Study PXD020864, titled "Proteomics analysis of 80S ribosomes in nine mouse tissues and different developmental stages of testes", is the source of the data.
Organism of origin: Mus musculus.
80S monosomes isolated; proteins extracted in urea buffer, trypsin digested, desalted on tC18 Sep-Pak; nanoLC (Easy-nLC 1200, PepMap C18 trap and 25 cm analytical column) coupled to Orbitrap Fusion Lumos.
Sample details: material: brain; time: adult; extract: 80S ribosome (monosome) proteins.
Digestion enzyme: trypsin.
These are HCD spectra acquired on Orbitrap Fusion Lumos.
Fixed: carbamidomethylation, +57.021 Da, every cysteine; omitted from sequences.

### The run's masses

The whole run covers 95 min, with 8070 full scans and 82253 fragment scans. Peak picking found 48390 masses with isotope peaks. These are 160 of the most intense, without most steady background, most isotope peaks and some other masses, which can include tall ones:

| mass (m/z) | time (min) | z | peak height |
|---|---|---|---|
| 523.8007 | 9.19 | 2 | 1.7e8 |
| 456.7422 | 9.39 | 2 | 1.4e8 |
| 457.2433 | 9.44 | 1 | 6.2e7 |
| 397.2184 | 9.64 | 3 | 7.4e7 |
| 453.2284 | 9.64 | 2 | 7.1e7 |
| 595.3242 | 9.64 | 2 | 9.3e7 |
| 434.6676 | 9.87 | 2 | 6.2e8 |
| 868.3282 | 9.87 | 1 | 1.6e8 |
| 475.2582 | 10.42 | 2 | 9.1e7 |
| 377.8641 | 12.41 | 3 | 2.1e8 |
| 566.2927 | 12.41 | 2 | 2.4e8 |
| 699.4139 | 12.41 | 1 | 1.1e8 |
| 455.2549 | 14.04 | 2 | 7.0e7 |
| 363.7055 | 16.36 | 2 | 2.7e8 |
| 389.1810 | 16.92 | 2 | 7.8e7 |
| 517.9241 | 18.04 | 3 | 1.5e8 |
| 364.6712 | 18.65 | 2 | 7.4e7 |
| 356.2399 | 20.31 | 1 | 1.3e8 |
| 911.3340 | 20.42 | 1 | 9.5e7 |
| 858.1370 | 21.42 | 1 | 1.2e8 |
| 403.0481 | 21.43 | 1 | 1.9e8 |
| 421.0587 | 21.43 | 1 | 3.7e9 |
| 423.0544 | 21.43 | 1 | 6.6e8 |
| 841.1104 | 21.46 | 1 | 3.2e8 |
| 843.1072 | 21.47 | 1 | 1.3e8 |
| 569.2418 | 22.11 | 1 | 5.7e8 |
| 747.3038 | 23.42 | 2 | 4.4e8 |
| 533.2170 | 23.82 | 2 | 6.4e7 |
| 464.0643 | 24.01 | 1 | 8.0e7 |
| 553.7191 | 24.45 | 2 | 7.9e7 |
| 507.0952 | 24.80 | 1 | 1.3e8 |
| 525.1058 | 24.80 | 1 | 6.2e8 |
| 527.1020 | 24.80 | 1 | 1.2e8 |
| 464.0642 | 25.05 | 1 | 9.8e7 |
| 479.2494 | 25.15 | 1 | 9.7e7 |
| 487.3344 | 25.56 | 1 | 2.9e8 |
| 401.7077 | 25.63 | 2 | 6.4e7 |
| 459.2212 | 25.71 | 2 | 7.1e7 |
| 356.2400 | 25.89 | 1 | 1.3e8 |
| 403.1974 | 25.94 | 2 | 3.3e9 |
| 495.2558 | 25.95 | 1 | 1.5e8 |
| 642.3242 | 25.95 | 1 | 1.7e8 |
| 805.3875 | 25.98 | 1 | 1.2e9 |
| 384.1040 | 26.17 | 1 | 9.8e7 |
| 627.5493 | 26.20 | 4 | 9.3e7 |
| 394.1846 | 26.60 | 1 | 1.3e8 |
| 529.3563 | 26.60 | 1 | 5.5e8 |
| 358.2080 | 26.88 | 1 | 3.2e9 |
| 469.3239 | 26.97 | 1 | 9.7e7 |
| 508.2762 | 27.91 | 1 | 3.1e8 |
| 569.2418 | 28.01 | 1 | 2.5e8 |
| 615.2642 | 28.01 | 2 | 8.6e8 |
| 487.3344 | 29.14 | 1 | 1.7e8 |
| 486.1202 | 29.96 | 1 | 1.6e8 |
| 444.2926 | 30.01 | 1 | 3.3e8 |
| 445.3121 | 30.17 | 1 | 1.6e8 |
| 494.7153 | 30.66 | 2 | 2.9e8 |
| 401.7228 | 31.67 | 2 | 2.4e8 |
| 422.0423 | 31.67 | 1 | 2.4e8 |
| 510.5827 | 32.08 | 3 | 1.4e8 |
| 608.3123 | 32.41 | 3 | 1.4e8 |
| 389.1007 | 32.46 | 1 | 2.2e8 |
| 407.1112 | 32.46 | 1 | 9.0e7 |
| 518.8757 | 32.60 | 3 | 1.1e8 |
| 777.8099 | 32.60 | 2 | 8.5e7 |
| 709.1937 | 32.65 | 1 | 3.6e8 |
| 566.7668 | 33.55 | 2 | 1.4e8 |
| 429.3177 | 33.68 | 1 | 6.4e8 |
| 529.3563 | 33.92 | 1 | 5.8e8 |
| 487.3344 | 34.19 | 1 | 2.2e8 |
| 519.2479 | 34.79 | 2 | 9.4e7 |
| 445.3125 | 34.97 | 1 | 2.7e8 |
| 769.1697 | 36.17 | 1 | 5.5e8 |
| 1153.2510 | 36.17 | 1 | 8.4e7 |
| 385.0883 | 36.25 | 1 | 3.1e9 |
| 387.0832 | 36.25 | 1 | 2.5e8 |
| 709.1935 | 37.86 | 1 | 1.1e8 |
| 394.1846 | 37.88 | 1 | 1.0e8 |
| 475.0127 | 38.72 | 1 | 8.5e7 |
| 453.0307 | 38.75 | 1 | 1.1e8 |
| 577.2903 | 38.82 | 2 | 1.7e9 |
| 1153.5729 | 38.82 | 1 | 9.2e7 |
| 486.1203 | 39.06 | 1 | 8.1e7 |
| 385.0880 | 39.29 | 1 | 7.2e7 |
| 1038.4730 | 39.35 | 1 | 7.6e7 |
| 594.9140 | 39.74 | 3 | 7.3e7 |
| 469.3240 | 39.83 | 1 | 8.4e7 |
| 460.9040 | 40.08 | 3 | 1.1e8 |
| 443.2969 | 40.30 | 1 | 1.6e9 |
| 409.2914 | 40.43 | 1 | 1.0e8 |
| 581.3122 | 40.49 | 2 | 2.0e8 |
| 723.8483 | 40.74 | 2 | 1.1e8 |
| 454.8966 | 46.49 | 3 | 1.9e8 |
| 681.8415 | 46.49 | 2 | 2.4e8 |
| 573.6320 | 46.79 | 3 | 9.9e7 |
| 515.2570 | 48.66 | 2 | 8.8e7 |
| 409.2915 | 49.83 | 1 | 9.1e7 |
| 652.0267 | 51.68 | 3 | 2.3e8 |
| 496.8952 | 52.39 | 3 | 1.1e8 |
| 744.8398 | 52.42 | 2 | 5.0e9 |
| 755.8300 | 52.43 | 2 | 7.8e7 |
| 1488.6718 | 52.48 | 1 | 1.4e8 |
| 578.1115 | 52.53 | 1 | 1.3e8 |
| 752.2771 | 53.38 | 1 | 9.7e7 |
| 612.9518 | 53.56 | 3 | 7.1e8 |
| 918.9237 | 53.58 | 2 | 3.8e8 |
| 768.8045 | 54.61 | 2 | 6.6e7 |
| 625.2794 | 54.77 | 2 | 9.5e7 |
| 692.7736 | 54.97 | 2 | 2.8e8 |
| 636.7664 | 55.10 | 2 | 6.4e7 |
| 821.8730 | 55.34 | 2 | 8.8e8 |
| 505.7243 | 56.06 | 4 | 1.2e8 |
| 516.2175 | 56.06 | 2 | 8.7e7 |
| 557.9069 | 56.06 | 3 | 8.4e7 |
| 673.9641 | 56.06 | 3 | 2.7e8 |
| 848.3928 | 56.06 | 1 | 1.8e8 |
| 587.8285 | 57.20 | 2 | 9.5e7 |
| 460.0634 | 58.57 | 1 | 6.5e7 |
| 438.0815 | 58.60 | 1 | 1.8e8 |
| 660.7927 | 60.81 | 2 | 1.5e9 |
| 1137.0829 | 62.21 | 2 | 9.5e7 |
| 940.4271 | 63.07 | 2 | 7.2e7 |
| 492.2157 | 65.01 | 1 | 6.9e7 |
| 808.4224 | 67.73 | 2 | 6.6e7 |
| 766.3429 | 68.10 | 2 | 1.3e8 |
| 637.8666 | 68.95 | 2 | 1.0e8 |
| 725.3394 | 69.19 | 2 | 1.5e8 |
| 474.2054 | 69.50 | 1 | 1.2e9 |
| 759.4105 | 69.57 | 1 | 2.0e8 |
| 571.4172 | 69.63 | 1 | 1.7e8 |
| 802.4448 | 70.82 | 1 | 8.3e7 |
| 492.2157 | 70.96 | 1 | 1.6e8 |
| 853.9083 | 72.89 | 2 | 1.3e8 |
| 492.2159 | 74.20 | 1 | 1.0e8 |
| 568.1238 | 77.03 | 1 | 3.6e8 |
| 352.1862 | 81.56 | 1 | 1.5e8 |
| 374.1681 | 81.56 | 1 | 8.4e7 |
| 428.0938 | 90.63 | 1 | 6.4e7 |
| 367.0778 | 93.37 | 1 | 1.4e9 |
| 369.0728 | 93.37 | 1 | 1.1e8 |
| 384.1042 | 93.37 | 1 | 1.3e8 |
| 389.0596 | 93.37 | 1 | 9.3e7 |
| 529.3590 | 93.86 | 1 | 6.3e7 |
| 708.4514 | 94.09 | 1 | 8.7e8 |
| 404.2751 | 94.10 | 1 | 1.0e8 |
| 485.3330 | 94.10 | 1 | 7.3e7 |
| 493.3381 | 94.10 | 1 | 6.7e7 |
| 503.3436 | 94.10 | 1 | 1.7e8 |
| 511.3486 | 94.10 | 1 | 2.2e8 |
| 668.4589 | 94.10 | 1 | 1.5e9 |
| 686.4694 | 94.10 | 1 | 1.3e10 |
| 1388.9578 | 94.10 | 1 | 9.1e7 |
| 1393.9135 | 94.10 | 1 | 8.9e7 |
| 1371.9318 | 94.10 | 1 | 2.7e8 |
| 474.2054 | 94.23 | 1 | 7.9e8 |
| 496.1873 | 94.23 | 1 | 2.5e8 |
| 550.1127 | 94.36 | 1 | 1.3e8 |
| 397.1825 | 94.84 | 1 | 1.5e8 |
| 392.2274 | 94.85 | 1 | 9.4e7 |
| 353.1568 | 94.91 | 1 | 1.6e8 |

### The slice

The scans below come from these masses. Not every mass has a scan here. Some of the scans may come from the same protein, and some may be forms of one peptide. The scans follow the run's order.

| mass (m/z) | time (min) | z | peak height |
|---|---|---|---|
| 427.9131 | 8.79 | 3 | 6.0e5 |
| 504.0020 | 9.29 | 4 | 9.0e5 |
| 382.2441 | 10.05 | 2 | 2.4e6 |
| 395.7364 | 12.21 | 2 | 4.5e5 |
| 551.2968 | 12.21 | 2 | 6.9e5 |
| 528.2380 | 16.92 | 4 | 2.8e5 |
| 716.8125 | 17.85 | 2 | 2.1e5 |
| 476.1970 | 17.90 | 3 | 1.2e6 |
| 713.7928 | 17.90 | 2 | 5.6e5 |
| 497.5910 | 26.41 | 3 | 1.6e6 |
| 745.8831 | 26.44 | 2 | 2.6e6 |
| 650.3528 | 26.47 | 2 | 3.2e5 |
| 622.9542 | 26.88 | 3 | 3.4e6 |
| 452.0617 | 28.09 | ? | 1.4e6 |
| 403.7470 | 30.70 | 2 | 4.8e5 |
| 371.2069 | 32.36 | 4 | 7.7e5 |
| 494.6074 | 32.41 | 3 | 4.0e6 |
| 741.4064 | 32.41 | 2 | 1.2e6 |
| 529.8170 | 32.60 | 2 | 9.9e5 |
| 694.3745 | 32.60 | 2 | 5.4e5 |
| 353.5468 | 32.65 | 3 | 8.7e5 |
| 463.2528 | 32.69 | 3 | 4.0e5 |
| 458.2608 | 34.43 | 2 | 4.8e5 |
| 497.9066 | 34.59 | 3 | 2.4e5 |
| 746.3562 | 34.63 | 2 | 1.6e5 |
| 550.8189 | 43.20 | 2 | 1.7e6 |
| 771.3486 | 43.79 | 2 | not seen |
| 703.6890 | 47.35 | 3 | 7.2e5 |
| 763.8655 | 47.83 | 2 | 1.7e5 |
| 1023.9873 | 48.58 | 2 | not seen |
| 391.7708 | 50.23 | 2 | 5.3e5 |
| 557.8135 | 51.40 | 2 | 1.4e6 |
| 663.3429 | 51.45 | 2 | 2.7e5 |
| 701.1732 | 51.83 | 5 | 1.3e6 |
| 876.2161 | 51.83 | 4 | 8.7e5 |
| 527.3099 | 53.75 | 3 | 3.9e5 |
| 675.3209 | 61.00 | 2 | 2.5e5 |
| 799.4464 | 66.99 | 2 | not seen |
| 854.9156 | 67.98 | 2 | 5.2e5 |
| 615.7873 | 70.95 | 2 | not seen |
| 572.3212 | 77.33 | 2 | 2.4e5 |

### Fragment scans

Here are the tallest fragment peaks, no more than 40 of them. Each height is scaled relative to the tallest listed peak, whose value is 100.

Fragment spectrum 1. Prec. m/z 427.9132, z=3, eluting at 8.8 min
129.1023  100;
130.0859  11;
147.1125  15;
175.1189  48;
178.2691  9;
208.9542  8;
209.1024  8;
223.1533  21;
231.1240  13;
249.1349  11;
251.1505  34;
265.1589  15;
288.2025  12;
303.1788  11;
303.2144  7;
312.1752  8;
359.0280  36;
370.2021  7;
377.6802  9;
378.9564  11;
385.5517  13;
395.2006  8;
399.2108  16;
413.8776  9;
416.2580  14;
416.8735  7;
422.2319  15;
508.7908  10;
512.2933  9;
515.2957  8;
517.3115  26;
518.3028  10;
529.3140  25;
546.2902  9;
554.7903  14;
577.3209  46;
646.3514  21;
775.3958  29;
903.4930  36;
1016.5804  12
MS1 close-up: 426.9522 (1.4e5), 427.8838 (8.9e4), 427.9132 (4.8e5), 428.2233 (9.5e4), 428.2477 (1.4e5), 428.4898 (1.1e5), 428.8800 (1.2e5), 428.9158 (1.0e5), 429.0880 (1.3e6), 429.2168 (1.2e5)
Interpreted peaks: {"175.1189": "y1", "249.1349": "b2-NH3", "288.2025": "y2", "416.2580": "y3", "422.2319": "precursor-NH3³⁺", "508.7908": "y8²⁺", "517.3115": "y4", "577.3209": "y9²⁺", "646.3514": "y5", "775.3958": "y6", "903.4930": "y7", "1016.5804": "y8"}
Putative peptide: KHLKEETQLR
Confidence: 99%

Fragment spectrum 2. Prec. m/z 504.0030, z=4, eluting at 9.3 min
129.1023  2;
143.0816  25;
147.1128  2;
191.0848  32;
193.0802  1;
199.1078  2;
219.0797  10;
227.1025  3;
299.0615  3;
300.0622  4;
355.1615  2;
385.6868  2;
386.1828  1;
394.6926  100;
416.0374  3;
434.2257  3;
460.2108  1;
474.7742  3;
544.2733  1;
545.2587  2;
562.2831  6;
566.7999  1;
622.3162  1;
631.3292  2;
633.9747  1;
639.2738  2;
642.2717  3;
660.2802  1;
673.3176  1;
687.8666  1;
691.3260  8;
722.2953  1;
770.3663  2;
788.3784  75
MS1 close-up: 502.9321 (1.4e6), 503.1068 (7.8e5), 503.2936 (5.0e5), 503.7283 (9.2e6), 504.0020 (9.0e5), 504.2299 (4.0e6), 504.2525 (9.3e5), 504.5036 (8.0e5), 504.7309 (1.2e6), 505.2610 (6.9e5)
Interpreted peaks: {"129.1023": "y1-H2O", "147.1128": "y1", "566.7999": "y9²⁺", "622.3162": "y10-H2O²⁺", "631.3292": "y10²⁺", "633.9747": "y16³⁺", "639.2738": "b6", "687.8666": "y11²⁺"}
Putative peptide: IGHDSELENQEKKQETK
Confidence: 90%

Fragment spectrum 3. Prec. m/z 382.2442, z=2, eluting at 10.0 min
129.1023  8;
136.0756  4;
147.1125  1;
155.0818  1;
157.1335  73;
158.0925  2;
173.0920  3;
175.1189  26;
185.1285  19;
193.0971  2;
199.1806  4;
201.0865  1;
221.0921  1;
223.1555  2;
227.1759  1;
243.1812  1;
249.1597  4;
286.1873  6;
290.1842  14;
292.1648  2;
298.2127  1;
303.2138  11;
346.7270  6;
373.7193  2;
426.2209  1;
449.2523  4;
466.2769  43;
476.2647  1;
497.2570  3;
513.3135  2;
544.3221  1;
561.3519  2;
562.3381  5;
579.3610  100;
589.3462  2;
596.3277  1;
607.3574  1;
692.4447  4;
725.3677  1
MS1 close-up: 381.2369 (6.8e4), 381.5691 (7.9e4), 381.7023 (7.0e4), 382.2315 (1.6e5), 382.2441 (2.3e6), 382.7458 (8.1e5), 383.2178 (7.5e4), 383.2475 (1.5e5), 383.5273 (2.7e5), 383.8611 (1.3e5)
Interpreted peaks: nothing assigned
Putative peptide: no confident match

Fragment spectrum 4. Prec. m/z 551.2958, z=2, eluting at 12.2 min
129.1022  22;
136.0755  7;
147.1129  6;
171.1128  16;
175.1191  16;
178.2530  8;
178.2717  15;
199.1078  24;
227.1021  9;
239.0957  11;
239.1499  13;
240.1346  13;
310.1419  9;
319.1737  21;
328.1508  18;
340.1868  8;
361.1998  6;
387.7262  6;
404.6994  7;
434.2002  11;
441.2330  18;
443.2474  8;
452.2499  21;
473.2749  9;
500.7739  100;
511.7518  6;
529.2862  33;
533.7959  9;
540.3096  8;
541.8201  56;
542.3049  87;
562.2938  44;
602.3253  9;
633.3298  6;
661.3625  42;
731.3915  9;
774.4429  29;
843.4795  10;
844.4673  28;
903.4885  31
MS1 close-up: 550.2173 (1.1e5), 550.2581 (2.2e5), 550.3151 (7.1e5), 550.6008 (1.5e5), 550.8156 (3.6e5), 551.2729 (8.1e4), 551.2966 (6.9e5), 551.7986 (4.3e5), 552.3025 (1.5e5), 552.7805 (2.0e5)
Interpreted peaks: {"171.1128": "a2", "175.1191": "y1", "199.1078": "b2", "227.1021": "int PE", "310.1419": "b3-H2O", "319.1737": "y3", "328.1508": "b3", "340.1868": "int PEL", "387.7262": "y7²⁺", "434.2002": "y4", "441.2330": "b4", "443.2474": "y8-H2O²⁺", "452.2499": "y8²⁺", "500.7739": "y9²⁺", "540.3096": "b5", "562.2938": "y5", "661.3625": "y6", "774.4429": "y7", "903.4885": "y8"}
Putative peptide: TPELVKDGSR
Confidence: 99%

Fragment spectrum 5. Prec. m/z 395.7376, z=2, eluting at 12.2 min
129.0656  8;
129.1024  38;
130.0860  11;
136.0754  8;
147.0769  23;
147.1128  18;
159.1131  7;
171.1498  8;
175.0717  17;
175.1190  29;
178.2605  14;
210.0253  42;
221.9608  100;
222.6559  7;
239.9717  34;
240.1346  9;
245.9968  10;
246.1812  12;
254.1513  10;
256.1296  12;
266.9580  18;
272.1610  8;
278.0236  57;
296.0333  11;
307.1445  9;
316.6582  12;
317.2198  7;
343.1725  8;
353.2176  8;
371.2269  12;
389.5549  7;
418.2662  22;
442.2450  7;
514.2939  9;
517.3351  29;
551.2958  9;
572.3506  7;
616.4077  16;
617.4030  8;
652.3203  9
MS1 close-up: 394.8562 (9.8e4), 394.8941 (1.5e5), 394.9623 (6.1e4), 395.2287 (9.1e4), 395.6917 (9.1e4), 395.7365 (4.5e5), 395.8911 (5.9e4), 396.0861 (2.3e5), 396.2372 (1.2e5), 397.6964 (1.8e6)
Interpreted peaks: {"129.1024": "y1-H2O", "130.0860": "y1-NH3", "147.0769": "a2", "147.1128": "y1", "175.0717": "b2", "246.1812": "y2", "254.1513": "int VTA-H2O", "256.1296": "b3-H2O", "272.1610": "int VTA", "317.2198": "y3", "371.2269": "int VVTA", "418.2662": "y4", "517.3351": "y5", "616.4077": "y6"}
Putative peptide: SSVVTAVK
Confidence: 99%

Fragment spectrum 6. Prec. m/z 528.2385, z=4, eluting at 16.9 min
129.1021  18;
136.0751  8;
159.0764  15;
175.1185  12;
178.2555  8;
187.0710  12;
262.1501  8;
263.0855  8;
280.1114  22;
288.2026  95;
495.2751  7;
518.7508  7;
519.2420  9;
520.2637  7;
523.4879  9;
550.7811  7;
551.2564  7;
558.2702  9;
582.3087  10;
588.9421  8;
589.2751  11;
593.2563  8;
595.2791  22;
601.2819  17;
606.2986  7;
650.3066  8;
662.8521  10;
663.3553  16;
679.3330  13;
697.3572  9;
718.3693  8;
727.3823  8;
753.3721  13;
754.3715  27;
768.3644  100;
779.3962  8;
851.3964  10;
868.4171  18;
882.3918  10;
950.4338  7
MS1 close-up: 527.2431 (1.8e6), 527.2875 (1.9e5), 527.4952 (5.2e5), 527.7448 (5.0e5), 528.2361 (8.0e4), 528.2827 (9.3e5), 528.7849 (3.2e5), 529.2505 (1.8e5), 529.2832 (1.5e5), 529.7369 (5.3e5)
Interpreted peaks: {"175.1185": "y1", "262.1501": "y2", "280.1114": "a2", "523.4879": "precursor-H2O⁴⁺", "550.7811": "y10²⁺", "558.2702": "y15³⁺", "593.2563": "y5", "601.2819": "y16³⁺", "606.2986": "y11-NH3²⁺", "650.3066": "y17³⁺", "679.3330": "y12²⁺", "779.3962": "y14²⁺"}
Putative peptide: CFEDSLEQKGHGKDSESR selected as M+1
Confidence: 99%

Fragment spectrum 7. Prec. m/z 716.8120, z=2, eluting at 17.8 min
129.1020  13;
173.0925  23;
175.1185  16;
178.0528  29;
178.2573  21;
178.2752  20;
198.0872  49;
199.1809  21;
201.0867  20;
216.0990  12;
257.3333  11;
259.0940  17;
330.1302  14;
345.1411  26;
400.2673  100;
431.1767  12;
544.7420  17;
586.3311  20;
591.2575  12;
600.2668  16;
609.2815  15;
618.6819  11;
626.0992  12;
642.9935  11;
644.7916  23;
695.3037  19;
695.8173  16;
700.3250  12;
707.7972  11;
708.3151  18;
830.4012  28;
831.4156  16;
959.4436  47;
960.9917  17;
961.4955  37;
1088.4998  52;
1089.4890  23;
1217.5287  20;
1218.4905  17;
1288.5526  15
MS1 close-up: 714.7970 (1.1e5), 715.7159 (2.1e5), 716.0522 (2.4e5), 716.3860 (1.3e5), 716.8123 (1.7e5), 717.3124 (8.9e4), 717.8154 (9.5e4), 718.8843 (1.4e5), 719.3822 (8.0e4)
Interpreted peaks: {"175.1185": "y1", "198.0872": "b2-H2O", "216.0990": "b2", "345.1411": "b3", "544.7420": "y10²⁺", "600.2668": "y11-H2O²⁺", "707.7972": "precursor-H2O²⁺", "959.4436": "y9", "1088.4998": "y10", "1217.5287": "y11"}
Putative peptide: QSEESPADDGELR
Confidence: 90%

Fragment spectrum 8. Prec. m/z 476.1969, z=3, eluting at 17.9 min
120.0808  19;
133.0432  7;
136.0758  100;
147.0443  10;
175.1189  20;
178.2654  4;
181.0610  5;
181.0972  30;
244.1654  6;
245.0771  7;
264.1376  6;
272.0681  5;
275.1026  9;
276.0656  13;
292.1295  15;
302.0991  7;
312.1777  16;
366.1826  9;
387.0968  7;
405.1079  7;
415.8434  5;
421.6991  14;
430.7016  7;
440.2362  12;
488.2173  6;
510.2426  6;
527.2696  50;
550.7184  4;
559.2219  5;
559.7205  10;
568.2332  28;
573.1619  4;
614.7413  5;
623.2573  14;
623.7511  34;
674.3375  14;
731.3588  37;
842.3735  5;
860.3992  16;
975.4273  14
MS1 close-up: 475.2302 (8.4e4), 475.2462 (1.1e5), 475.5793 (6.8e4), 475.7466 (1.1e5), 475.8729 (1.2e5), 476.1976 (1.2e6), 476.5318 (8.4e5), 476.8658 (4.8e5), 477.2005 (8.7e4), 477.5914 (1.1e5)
Interpreted peaks: {"120.0808": "Imm-F", "133.0432": "Imm-C(cam)", "136.0758": "Imm-Y", "175.1189": "y1", "245.0771": "int DE", "264.1376": "y4²⁺", "275.1026": "b2-NH3", "276.0656": "int CD", "292.1295": "b2", "302.0991": "int DEG", "312.1777": "y2", "366.1826": "y6²⁺", "387.0968": "int CDE-H2O", "405.1079": "int CDE", "421.6991": "y7-H2O²⁺", "430.7016": "y7²⁺", "440.2362": "y3", "488.2173": "y8²⁺", "510.2426": "y4-NH3", "527.2696": "y4", "559.2219": "y9-H2O²⁺", "559.7205": "y9-NH3²⁺", "568.2332": "y9²⁺", "623.2573": "y10-H2O²⁺", "623.7511": "y10-NH3²⁺", "674.3375": "y5", "731.3588": "y6", "860.3992": "y7", "975.4273": "y8"}
Putative peptide: YQCDEGFSQHR
Confidence: 99%

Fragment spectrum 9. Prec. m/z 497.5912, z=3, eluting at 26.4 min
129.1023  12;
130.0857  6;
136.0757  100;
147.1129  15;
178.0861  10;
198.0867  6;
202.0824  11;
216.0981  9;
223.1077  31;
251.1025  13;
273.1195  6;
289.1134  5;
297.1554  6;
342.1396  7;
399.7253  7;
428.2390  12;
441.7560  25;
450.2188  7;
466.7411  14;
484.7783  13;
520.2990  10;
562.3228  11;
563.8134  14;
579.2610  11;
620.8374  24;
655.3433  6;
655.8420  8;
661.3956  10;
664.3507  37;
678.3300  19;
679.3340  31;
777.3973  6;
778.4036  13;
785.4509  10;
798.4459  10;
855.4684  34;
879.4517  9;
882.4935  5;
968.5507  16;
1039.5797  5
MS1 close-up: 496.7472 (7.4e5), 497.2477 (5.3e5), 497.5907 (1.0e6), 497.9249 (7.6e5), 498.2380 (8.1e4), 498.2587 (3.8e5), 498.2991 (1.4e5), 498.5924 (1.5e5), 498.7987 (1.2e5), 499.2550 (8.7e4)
Interpreted peaks: {"129.1023": "y1-H2O", "130.0857": "y1-NH3", "136.0757": "Imm-Y", "147.1129": "y1", "202.0824": "int SN", "223.1077": "a2", "251.1025": "b2", "273.1195": "int NSA", "289.1134": "int SNS", "399.7253": "y7²⁺", "428.2390": "y8²⁺", "484.7783": "y9²⁺", "520.2990": "y10²⁺", "562.3228": "y5", "563.8134": "y11²⁺", "620.8374": "y12²⁺", "655.3433": "y13-H2O²⁺", "655.8420": "y13-NH3²⁺", "661.3956": "y6", "664.3507": "y13²⁺", "798.4459": "y7", "855.4684": "y8", "968.5507": "y9", "1039.5797": "y10"}
Putative peptide: YSNSALGHVNSTIK
Confidence: 99%

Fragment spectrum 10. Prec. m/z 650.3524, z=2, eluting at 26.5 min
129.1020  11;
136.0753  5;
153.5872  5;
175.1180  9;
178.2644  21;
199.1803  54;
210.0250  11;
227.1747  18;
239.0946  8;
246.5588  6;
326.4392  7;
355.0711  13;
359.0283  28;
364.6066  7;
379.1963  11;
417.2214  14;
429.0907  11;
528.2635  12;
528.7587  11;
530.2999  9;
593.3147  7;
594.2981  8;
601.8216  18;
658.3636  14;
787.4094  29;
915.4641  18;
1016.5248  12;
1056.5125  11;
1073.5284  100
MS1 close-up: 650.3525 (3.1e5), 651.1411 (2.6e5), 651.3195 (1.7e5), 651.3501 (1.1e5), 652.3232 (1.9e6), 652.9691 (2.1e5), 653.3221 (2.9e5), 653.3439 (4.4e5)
Interpreted peaks: {"175.1180": "y1", "199.1803": "a2", "227.1747": "b2", "417.2214": "y3", "528.2635": "y9-H2O²⁺", "528.7587": "y9-NH3²⁺", "530.2999": "y4", "658.3636": "y5", "787.4094": "y6", "915.4641": "y7", "1016.5248": "y8", "1056.5125": "y9-NH3", "1073.5284": "y9"}
Putative peptide: IIGTQEQLNQR
Confidence: 99%

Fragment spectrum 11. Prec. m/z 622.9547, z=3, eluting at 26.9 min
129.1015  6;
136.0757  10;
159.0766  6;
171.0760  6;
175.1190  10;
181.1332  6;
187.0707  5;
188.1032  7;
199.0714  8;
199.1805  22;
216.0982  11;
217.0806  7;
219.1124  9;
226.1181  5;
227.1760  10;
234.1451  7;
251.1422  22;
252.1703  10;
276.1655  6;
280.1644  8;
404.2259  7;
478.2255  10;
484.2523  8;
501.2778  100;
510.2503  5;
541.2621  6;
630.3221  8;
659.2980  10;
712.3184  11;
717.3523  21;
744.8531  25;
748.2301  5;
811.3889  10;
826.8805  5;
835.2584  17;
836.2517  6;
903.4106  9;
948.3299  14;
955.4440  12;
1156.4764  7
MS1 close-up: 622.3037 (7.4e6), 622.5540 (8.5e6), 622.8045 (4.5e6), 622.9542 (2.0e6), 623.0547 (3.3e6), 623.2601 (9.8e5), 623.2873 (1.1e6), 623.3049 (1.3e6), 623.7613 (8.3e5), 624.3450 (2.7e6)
Interpreted peaks: {"129.1015": "y1-H2O", "136.0757": "Imm-Y", "188.1032": "a2", "199.0714": "b2-NH3", "216.0982": "b2", "234.1451": "y2", "510.2503": "y4", "712.3184": "y6", "744.8531": "y13²⁺", "811.3889": "y7"}
Putative peptide: NTYPKDEAHVSDEFSK
Confidence: 90%
Apparently also in the isolation window: IISAHGCKVDNSSLTGESEPQTR/4 at m/z 622.30, with y1 175.1190, b2 227.1760, y2 276.1655, y3 404.2259, y4 501.2778, y5 630.3221, y6 717.3523

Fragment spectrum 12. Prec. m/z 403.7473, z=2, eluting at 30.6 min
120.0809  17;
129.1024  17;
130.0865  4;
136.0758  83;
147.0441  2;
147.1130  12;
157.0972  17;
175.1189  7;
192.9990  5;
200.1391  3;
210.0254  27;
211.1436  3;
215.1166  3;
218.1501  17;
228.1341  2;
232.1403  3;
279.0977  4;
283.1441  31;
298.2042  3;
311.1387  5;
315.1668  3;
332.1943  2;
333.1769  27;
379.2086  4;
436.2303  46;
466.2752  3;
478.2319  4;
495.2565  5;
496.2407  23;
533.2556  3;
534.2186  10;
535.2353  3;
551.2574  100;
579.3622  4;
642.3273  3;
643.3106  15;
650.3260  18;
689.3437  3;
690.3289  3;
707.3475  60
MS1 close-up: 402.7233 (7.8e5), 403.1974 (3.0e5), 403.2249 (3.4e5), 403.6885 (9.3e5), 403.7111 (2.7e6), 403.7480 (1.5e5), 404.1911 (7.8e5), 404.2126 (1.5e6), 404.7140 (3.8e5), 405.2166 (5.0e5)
Interpreted peaks: nothing assigned
Putative peptide: no confident match

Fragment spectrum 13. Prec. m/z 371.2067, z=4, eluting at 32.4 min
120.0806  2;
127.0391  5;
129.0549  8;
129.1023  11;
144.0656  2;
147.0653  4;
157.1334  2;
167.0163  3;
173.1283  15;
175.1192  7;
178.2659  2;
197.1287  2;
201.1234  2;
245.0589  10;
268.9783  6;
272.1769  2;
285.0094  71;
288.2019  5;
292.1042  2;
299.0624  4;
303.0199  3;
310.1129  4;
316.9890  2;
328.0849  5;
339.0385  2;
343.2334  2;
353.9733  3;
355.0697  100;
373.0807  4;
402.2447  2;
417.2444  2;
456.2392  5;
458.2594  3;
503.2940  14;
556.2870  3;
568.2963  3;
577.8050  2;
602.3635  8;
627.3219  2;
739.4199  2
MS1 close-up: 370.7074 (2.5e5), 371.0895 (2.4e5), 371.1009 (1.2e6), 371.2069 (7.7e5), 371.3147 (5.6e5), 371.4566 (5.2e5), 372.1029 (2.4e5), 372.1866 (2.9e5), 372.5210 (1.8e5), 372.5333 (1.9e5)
Interpreted peaks: {"173.1283": "a2", "175.1192": "y1", "201.1234": "b2", "288.2019": "y2", "402.2447": "y3", "456.2392": "y8²⁺", "458.2594": "b4", "503.2940": "y4", "568.2963": "y10-H2O²⁺", "602.3635": "y5", "739.4199": "y6"}
Putative peptide: SIKELGDHVTNLR
Confidence: 99%

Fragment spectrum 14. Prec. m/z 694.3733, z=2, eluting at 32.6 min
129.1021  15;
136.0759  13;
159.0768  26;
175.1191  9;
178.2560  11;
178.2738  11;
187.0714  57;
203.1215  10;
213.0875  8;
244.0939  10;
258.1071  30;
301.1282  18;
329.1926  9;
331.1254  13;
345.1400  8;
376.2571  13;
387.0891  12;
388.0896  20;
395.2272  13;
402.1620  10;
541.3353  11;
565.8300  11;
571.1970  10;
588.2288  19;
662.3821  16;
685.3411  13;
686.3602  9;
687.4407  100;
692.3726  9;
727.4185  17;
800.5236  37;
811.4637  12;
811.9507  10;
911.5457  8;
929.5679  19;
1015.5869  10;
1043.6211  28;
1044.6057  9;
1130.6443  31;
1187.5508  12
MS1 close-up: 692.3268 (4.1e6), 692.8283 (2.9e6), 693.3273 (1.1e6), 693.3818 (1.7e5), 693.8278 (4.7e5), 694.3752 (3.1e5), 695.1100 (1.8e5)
Interpreted peaks: {"129.1021": "y1-H2O", "159.0768": "a2", "187.0714": "b2", "244.0939": "int NE", "258.1071": "b3", "331.1254": "int SNE", "345.1400": "b4", "376.2571": "y3", "402.1620": "int ASNE", "541.3353": "int PTLTK", "565.8300": "y10²⁺", "571.1970": "b6-NH3", "588.2288": "b6", "687.4407": "y6", "800.5236": "y7", "911.5457": "y8-H2O", "929.5679": "y8", "1043.6211": "y9", "1130.6443": "y10"}
Putative peptide: DAASNEIPTLTKK
Confidence: 99%

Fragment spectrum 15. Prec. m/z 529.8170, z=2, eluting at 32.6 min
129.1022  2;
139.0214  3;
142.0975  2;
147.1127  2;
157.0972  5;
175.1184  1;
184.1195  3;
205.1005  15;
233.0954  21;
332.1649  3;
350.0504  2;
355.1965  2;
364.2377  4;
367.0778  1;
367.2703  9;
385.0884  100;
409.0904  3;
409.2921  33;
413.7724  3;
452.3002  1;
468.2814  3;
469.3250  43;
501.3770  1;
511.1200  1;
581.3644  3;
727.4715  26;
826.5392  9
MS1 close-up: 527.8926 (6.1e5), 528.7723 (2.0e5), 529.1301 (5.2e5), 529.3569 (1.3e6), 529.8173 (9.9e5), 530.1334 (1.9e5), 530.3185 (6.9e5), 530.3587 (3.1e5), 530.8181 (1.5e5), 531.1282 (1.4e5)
Interpreted peaks: {"129.1022": "y1-H2O", "147.1127": "y1", "205.1005": "a2", "233.0954": "b2", "332.1649": "b3", "355.1965": "int PEK", "364.2377": "y6²⁺", "413.7724": "y7²⁺", "468.2814": "int PEKL", "501.3770": "y4", "581.3644": "int PEKLL", "727.4715": "y6", "826.5392": "y7"}
Putative peptide: TMVPEKLLK
Confidence: 99%

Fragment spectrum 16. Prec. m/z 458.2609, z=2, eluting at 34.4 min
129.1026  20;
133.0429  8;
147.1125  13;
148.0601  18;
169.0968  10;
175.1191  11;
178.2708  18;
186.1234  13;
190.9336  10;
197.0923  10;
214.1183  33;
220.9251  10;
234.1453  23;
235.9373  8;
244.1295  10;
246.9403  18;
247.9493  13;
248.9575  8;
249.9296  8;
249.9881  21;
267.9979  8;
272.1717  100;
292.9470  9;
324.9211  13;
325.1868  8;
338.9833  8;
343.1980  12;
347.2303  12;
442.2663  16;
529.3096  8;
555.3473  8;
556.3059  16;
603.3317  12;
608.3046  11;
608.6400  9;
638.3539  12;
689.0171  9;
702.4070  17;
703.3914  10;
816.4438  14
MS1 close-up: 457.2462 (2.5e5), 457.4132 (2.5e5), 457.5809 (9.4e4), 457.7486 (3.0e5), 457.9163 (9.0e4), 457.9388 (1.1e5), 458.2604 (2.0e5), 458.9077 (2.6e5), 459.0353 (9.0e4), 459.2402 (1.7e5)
Interpreted peaks: {"148.0601": "y1", "186.1234": "a2", "197.0923": "b2-NH3", "214.1183": "b2", "343.1980": "int VDK", "442.2663": "int VDKV", "556.3059": "b5", "603.3317": "y5", "638.3539": "b6-NH3", "702.4070": "y6", "816.4438": "y7"}
Putative peptide: VNVDKVLE
Confidence: 99%

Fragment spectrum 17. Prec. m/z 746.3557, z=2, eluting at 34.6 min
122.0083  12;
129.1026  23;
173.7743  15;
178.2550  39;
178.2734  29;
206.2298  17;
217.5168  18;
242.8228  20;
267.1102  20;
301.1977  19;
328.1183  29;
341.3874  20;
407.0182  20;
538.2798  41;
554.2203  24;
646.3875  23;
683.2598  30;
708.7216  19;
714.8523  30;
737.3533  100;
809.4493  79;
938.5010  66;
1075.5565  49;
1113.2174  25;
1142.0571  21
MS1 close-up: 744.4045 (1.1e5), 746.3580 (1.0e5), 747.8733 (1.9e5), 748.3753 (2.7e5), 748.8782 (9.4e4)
Interpreted peaks: {"267.1102": "int HE", "328.1183": "b3-H2O", "538.2798": "y9²⁺", "554.2203": "b5", "646.3875": "y6", "683.2598": "b6", "737.3533": "precursor-H2O²⁺", "809.4493": "y7", "938.5010": "y8", "1075.5565": "y9"}
Putative peptide: EESAHEYLLSASR
Confidence: 90%

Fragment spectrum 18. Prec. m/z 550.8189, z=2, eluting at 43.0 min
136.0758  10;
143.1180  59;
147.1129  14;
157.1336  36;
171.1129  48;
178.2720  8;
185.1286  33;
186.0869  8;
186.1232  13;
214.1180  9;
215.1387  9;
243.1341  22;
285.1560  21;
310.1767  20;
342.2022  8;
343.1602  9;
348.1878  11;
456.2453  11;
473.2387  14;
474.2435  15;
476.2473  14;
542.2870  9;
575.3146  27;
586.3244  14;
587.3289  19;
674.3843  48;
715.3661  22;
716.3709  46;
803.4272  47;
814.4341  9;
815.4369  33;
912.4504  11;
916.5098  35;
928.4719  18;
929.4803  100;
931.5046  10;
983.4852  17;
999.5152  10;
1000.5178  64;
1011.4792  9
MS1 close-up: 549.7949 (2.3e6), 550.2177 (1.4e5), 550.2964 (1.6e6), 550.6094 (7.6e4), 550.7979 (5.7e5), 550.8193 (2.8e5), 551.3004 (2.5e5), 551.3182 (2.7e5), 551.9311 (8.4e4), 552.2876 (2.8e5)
Interpreted peaks: {"147.1129": "y1", "157.1336": "a2", "185.1286": "b2", "186.1232": "y2-H2O", "342.2022": "int LEV", "348.1878": "y4", "456.2453": "int EVVQ", "476.2473": "y5", "575.3146": "y6", "674.3843": "y7", "803.4272": "y8", "916.5098": "y9"}
Putative peptide: ALLEVVQSGGK
Confidence: 99%
Apparently also in the isolation window: VANVELYYK/2 at m/z 549.79, with b2 171.1129, b3 285.1560, y2 310.1767, y3 473.2387, y4 586.3244, y5 715.3661, y6 814.4341, y7 928.4719, y8 999.5152

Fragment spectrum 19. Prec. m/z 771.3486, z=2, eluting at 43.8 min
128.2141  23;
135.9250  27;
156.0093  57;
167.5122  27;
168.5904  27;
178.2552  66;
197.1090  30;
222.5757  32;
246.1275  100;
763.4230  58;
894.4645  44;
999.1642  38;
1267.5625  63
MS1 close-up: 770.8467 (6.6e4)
Interpreted peaks: {"246.1275": "a2", "763.4230": "y6", "894.4645": "y7", "1267.5625": "y10"}
Putative peptide: CLDEEMNAFKQR selected as M+1
Confidence: 90%

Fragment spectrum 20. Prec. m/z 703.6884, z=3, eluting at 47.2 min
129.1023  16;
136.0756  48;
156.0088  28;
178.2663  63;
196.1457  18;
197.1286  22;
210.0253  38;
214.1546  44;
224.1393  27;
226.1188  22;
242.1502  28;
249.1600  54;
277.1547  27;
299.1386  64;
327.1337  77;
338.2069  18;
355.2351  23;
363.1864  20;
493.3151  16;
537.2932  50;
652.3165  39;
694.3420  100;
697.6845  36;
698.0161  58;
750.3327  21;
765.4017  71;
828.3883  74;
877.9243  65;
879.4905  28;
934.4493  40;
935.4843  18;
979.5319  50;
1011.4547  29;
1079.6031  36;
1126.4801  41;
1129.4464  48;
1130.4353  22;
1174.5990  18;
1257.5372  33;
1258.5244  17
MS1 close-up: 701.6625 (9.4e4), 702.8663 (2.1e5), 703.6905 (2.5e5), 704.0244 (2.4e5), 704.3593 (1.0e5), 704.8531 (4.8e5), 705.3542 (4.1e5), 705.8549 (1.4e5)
Interpreted peaks: {"129.1023": "y1-H2O", "136.0756": "Imm-Y", "214.1546": "a2", "224.1393": "b2-H2O", "242.1502": "b2", "338.2069": "b3-NH3", "355.2351": "b3", "363.1864": "y3", "493.3151": "b5-H2O", "694.3420": "y6", "697.6845": "precursor-H2O³⁺", "698.0161": "precursor-NH3³⁺", "750.3327": "y13²⁺", "828.3883": "y15²⁺", "877.9243": "y16²⁺", "934.4493": "y17²⁺", "1011.4547": "y9", "1126.4801": "y10", "1257.5372": "y11"}
Putative peptide: QLIVGVNKMDSTEPAYSEK
Confidence: 99%

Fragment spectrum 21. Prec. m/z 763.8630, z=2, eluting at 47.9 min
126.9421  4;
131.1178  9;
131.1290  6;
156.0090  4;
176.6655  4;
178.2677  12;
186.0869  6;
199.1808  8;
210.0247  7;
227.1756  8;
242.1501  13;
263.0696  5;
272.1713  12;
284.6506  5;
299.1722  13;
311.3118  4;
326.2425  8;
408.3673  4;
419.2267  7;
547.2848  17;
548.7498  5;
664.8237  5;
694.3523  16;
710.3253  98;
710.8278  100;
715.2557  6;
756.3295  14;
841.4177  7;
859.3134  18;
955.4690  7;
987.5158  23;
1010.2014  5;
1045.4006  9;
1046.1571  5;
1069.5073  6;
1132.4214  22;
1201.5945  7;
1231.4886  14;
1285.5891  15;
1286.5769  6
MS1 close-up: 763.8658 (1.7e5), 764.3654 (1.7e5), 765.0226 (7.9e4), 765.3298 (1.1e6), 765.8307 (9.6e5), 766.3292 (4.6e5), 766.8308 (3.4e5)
Interpreted peaks: {"242.1501": "b2", "419.2267": "y4", "547.2848": "y6", "694.3523": "y7", "841.4177": "y8", "955.4690": "y9", "1069.5073": "y10", "1285.5891": "y12"}
Putative peptide: LQDTNNFFGAGQSK
Confidence: 99%

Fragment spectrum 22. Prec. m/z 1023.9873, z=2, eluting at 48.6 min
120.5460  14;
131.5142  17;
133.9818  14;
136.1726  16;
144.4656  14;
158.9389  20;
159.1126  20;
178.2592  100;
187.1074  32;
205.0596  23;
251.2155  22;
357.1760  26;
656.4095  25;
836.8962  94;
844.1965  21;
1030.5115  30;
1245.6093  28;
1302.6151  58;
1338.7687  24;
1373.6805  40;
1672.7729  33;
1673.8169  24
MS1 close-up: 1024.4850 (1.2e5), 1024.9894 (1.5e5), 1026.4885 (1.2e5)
Interpreted peaks: {"159.1126": "a2", "187.1074": "b2", "357.1760": "b4-H2O", "656.4095": "y6", "836.8962": "y17²⁺", "1030.5115": "y10", "1245.6093": "y12", "1302.6151": "y13", "1373.6805": "y14", "1672.7729": "y17"}
Putative peptide: SVSTPSDAGSQDSGDLGPLTR
Confidence: 90%

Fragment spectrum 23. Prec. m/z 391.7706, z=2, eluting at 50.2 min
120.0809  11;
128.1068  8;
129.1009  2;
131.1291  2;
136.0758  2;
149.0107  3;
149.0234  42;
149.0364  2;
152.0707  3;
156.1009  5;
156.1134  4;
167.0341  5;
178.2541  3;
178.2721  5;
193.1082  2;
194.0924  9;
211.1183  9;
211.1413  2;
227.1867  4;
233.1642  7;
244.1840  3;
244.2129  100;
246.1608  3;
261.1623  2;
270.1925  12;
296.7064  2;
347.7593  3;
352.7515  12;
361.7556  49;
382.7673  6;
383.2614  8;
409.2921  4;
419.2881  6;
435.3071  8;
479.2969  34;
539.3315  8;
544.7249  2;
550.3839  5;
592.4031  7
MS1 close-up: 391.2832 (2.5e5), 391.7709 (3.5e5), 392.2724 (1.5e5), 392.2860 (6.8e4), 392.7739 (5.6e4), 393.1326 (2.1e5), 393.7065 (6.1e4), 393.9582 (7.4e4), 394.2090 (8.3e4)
Interpreted peaks: nothing assigned
Putative peptide: unknown

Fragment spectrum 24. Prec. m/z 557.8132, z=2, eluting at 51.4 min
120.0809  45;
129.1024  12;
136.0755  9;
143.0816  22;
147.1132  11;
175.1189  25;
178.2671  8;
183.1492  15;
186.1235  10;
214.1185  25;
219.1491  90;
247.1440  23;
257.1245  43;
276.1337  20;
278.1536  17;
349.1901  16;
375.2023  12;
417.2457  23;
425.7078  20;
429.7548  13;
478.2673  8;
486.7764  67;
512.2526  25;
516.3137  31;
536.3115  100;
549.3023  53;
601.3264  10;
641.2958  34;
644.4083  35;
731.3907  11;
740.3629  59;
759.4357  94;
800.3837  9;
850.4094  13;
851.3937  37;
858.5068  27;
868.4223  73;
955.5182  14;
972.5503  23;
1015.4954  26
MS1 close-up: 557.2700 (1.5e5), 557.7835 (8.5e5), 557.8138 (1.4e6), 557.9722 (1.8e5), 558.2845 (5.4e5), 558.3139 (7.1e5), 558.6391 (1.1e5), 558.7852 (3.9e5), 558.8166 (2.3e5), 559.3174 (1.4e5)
Interpreted peaks: {"143.0816": "b1", "175.1189": "y1", "257.1245": "b2", "417.2457": "y3", "429.7548": "y7²⁺", "478.2673": "y8-NH3²⁺", "486.7764": "y8²⁺", "516.3137": "y4", "549.3023": "precursor-NH3²⁺", "644.4083": "y5", "759.4357": "y6", "858.5068": "y7", "955.5182": "y8-NH3", "972.5503": "y8"}
Putative peptide: [Carbamyl]-VNVDKVLER
Confidence: 85%

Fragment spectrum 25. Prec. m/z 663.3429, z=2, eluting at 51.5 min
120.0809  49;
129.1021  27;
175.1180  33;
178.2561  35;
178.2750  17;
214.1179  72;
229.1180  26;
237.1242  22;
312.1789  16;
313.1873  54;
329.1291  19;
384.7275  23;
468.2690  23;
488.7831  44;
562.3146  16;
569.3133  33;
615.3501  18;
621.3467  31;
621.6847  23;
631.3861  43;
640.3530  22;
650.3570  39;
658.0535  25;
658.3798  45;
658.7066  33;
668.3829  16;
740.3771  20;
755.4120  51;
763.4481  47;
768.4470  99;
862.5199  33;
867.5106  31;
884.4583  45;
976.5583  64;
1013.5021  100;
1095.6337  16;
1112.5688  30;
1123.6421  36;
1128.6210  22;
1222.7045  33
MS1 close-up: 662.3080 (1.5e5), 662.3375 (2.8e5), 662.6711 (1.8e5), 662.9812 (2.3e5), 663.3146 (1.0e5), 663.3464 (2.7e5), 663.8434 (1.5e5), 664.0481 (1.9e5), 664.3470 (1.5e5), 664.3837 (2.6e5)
Interpreted peaks: {"175.1180": "y1", "214.1179": "b2", "312.1789": "y2", "313.1873": "b3", "468.2690": "y4", "569.3133": "y5", "668.3829": "y6", "755.4120": "y7", "884.4583": "y8", "1013.5021": "y9", "1112.5688": "y10"}
Putative peptide: [Carbamyl]-GIVEESVTGVHR
Confidence: 80%

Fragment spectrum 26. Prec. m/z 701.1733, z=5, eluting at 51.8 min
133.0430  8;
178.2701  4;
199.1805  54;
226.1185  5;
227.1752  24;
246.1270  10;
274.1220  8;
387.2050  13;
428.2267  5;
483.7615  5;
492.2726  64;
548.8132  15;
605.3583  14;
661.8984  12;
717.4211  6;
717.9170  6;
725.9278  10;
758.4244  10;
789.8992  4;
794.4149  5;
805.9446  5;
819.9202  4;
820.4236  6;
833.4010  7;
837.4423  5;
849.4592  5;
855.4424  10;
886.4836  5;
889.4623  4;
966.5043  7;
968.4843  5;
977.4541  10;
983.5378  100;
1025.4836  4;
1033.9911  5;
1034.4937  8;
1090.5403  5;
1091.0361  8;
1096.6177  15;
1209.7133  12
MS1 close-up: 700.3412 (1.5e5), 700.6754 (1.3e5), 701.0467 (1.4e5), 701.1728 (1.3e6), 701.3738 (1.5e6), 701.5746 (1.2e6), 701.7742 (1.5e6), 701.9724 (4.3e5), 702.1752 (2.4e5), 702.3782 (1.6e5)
Interpreted peaks: {"133.0430": "Imm-C(cam)", "199.1805": "a2", "226.1185": "int PQ", "227.1752": "b2", "246.1270": "int IC-CO", "274.1220": "int IC", "387.2050": "b3", "483.7615": "y8-NH3²⁺", "492.2726": "y8²⁺", "548.8132": "y9²⁺", "605.3583": "y10²⁺", "661.8984": "y11²⁺", "717.4211": "y12-NH3²⁺", "717.9170": "y12-NH3²⁺+i", "725.9278": "y12²⁺", "758.4244": "y6", "805.9446": "y13²⁺", "837.4423": "b15-NH3²⁺", "849.4592": "y14²⁺", "886.4836": "y7", "966.5043": "y8-NH3", "983.5378": "y8", "1090.5403": "b19²⁺", "1091.0361": "b19²⁺+i", "1096.6177": "y9", "1209.7133": "y10"}
Putative peptide: IICILSHPIKNTNDANSCQIIIPQNQVNRK
Confidence: 90%

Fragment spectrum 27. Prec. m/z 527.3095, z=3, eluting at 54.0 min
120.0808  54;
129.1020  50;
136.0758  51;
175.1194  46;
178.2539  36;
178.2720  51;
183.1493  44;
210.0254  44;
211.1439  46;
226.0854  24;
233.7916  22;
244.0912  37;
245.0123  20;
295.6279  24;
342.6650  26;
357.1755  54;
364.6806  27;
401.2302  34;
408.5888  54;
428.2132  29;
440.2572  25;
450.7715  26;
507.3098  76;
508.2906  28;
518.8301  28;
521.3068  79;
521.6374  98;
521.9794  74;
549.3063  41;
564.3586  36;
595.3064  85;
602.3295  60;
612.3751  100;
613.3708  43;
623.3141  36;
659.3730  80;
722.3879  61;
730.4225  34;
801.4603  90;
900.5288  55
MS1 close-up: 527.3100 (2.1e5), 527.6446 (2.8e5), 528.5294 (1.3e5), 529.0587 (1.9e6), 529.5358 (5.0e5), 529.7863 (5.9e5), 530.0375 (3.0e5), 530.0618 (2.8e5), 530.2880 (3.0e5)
Interpreted peaks: {"175.1194": "y1", "183.1493": "int LP-CO", "211.1439": "int LP", "226.0854": "b2-H2O", "244.0912": "b2", "357.1755": "b3", "401.2302": "y7²⁺", "408.5888": "y11³⁺", "428.2132": "int DNVV", "450.7715": "y8²⁺", "507.3098": "y9²⁺", "521.3068": "precursor-H2O³⁺", "521.6374": "precursor-NH3³⁺", "549.3063": "b5-H2O", "602.3295": "y5", "612.3751": "y11²⁺", "730.4225": "y6", "801.4603": "y7", "900.5288": "y8"}
Putative peptide: QDLPILVAKDNVVR
Confidence: 99%

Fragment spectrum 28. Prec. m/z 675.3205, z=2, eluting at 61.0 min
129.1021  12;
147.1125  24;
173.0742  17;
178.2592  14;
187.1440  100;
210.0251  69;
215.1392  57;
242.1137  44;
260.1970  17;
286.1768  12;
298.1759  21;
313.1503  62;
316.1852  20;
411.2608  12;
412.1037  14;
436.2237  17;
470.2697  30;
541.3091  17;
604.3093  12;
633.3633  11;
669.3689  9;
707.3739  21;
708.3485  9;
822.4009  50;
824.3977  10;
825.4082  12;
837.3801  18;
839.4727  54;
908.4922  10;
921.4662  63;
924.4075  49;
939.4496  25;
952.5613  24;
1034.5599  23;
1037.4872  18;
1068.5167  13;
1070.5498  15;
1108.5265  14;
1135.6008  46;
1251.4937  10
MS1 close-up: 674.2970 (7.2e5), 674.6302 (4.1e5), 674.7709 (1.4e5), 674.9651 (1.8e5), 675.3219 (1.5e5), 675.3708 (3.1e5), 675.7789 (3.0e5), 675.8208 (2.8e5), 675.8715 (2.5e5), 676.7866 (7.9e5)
Interpreted peaks: {"242.1137": "b2", "313.1503": "b3", "837.3801": "y6", "924.4075": "y7", "1037.4872": "y8", "1108.5265": "y9"}
Putative peptide: [Acetyl]-AQALSEEEFQR
Confidence: 90%
Apparently also in the isolation window: TLTIVDTGIGMTK/2 at m/z 675.37, with y1 147.1125, b2 215.1392, b3 316.1852, y4 436.2237, y7 707.3739, y8 822.4009, y9 921.4662, y10 1034.5599, y11 1135.6008

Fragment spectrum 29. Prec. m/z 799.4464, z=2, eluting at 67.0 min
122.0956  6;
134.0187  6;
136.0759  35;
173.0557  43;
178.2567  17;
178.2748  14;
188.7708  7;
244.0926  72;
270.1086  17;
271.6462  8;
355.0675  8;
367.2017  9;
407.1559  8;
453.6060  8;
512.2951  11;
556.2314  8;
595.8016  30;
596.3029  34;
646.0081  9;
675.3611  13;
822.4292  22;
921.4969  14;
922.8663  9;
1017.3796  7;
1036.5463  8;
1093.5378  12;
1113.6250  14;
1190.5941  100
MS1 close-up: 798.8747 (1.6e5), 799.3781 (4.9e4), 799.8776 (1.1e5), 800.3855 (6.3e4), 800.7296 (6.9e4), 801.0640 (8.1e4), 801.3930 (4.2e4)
Interpreted peaks: {"136.0759": "Imm-Y", "675.3611": "b6", "822.4292": "b7", "921.4969": "y7", "1036.5463": "y8"}
Putative peptide: VIALYDFEARSRR selected as M+2
Confidence: 40%

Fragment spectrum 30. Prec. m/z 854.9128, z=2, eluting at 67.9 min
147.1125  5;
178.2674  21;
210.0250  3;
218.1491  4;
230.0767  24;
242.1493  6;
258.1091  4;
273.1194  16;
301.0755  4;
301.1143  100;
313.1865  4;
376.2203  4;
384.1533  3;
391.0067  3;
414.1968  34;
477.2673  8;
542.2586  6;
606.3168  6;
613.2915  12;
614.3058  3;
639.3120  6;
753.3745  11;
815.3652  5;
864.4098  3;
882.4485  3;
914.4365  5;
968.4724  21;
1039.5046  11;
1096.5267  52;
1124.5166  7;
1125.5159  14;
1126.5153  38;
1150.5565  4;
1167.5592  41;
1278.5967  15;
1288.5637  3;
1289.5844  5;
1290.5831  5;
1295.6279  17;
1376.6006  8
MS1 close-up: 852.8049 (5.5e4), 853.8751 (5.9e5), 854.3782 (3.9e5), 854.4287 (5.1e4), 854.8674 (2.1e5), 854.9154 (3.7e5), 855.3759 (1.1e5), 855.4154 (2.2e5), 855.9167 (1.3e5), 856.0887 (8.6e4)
Interpreted peaks: {"147.1125": "y1", "218.1491": "y2", "230.0767": "b2", "242.1493": "int LQ", "273.1194": "a3", "301.1143": "b3", "313.1865": "int ALQ", "376.2203": "y4", "414.1968": "b4", "477.2673": "y5", "542.2586": "b5", "606.3168": "y6", "613.2915": "b6", "639.3120": "y13-H2O²⁺", "753.3745": "y7", "864.4098": "y8-NH3", "968.4724": "y9", "1039.5046": "y10", "1096.5267": "y11", "1150.5565": "y12-NH3", "1167.5592": "y12", "1278.5967": "y13-NH3", "1295.6279": "y13"}
Putative peptide: [Carbamyl]-ADALQAGASQFETSAAK
Confidence: 85%

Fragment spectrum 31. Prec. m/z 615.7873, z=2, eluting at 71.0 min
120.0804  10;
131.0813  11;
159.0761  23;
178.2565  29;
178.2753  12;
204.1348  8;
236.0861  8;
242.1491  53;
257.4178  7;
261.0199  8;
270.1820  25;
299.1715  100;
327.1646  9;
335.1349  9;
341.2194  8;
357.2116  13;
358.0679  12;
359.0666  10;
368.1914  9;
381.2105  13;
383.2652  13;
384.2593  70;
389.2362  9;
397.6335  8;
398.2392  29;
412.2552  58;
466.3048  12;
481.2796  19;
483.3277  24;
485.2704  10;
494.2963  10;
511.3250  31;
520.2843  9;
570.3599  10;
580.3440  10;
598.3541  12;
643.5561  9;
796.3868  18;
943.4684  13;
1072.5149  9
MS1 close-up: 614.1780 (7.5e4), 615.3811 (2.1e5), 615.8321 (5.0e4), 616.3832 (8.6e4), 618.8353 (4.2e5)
Interpreted peaks: {"120.0804": "Imm-F", "131.0813": "a2", "159.0761": "b2", "389.2362": "y3", "520.2843": "y4", "796.3868": "y6", "943.4684": "y7", "1072.5149": "y8"}
Putative peptide: SAEFFEMLEK
Confidence: 90%

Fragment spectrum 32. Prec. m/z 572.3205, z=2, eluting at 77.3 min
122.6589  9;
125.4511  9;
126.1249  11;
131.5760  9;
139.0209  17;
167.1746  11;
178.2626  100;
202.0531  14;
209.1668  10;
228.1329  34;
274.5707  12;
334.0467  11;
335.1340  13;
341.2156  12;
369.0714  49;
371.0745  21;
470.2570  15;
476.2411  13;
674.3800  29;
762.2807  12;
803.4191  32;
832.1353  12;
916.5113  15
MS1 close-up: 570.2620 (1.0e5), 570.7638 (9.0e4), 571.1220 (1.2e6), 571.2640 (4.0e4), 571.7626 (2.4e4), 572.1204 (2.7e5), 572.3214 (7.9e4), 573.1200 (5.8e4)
Interpreted peaks: {"228.1329": "b2", "341.2156": "b3", "470.2570": "b4", "476.2411": "y5", "674.3800": "y7", "803.4191": "y8", "916.5113": "y9"}
Putative peptide: [Carbamyl]-ALLEVVQSGGK
Confidence: 40%

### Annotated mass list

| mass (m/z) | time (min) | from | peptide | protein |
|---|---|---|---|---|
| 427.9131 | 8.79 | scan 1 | KHLKEETQLR | Rufy3 |
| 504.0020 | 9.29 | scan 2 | IGHDSELENQEKKQETK | Dync1i1 |
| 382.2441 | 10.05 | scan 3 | no label | - |
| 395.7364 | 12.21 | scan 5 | SSVVTAVK | Cand1 |
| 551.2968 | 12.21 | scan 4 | TPELVKDGSR | Rtn4 |
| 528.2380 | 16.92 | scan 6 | CFEDSLEQKGHGKDSESR selected as M+1 | Rtn4 |
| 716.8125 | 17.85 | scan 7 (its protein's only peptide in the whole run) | QSEESPADDGELR | Atrx (rests on one peptide) |
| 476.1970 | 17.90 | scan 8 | YQCDEGFSQHR | Ncan |
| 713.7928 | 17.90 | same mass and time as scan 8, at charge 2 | YQCDEGFSQHR | Ncan |
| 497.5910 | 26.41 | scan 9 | YSNSALGHVNSTIK | Rtn4 |
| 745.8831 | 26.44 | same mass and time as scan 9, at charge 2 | YSNSALGHVNSTIK | Rtn4 |
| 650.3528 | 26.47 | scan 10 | IIGTQEQLNQR | Sptbn2 |
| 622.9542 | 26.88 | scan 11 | NTYPKDEAHVSDEFSK | Rtn4 |
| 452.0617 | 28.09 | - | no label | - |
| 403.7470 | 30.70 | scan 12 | no label | - |
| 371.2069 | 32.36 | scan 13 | SIKELGDHVTNLR | Fth1 |
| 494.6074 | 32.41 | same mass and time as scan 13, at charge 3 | SIKELGDHVTNLR | Fth1 |
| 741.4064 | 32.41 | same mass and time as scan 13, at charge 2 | SIKELGDHVTNLR | Fth1 |
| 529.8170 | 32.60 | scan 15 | TMVPEKLLK | Snap91 |
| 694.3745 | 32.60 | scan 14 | DAASNEIPTLTKK | Rtn4 |
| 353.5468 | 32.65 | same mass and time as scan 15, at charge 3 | TMVPEKLLK | Snap91 |
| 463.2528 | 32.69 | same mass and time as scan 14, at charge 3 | DAASNEIPTLTKK | Rtn4 |
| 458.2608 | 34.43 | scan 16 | VNVDKVLE | Vamp2 (or a close relative) |
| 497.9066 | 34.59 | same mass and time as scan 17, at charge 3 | EESAHEYLLSASR | Ptpn5 |
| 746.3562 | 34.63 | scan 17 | EESAHEYLLSASR | Ptpn5 |
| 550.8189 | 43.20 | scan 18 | ALLEVVQSGGK | Psma7 (or a close relative) |
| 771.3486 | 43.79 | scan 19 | CLDEEMNAFKQR selected as M+1 | Septin6 |
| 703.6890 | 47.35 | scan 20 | QLIVGVNKMDSTEPAYSEK | Eef1a2 |
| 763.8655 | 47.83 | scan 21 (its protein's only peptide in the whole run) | LQDTNNFFGAGQSK | Camk2n1 (rests on one peptide) |
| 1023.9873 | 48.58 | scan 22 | SVSTPSDAGSQDSGDLGPLTR | Dync1i1 |
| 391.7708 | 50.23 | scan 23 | no label | - |
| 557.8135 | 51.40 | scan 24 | [Carbamyl]-VNVDKVLER | Vamp2 (or a close relative) |
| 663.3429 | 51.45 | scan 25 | [Carbamyl]-GIVEESVTGVHR (uncertain) | Ahcyl1 (or a close relative), if the peptide is right |
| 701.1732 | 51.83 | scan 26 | IICILSHPIKNTNDANSCQIIIPQNQVNRK | Gdi1 |
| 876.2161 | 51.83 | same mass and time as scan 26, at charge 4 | IICILSHPIKNTNDANSCQIIIPQNQVNRK | Gdi1 |
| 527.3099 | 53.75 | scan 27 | QDLPILVAKDNVVR | Ncan |
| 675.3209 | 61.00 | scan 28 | [Acetyl]-AQALSEEEFQR | Gripap1 |
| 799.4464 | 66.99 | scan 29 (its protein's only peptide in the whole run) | VIALYDFEARSRR selected as M+2 (only a guess) | Spta1, if the peptide is right (rests on one peptide) |
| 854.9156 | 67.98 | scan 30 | [Carbamyl]-ADALQAGASQFETSAAK | Vamp2 (or a close relative) |
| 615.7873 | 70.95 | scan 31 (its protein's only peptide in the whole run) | SAEFFEMLEK | Rap1gap2 (rests on one peptide) |
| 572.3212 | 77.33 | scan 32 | [Carbamyl]-ALLEVVQSGGK (only a guess) | Psma7 (or a close relative), if the peptide is right |

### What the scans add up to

- Scans 2 and 22: 2 peptides of Cytoplasmic dynein 1 intermediate chain 1 (Dync1i1, O88485). These scans cover residues 85-105 and 176-192 of its 628 residues.
- Scans 4, 6, 9, 11 and 14: 5 peptides of Reticulon-4 (Rtn4, Q99P72). These scans cover residues 404-421, 430-439, 789-801, 895-910 and 1061-1074 of its 1162 residues.
- Scans 8 and 27: 2 peptides of Neurocan core protein (Ncan, P55066). These scans cover residues 88-101 and 1194-1204 of its 1268 residues.
- Scans 16, 24 and 30: 3 peptides of Vesicle-associated membrane protein 2 (Vamp2, P63044). These scans cover residues 48-56 and 67-83 of its 116 residues. Each could also come from a close relative.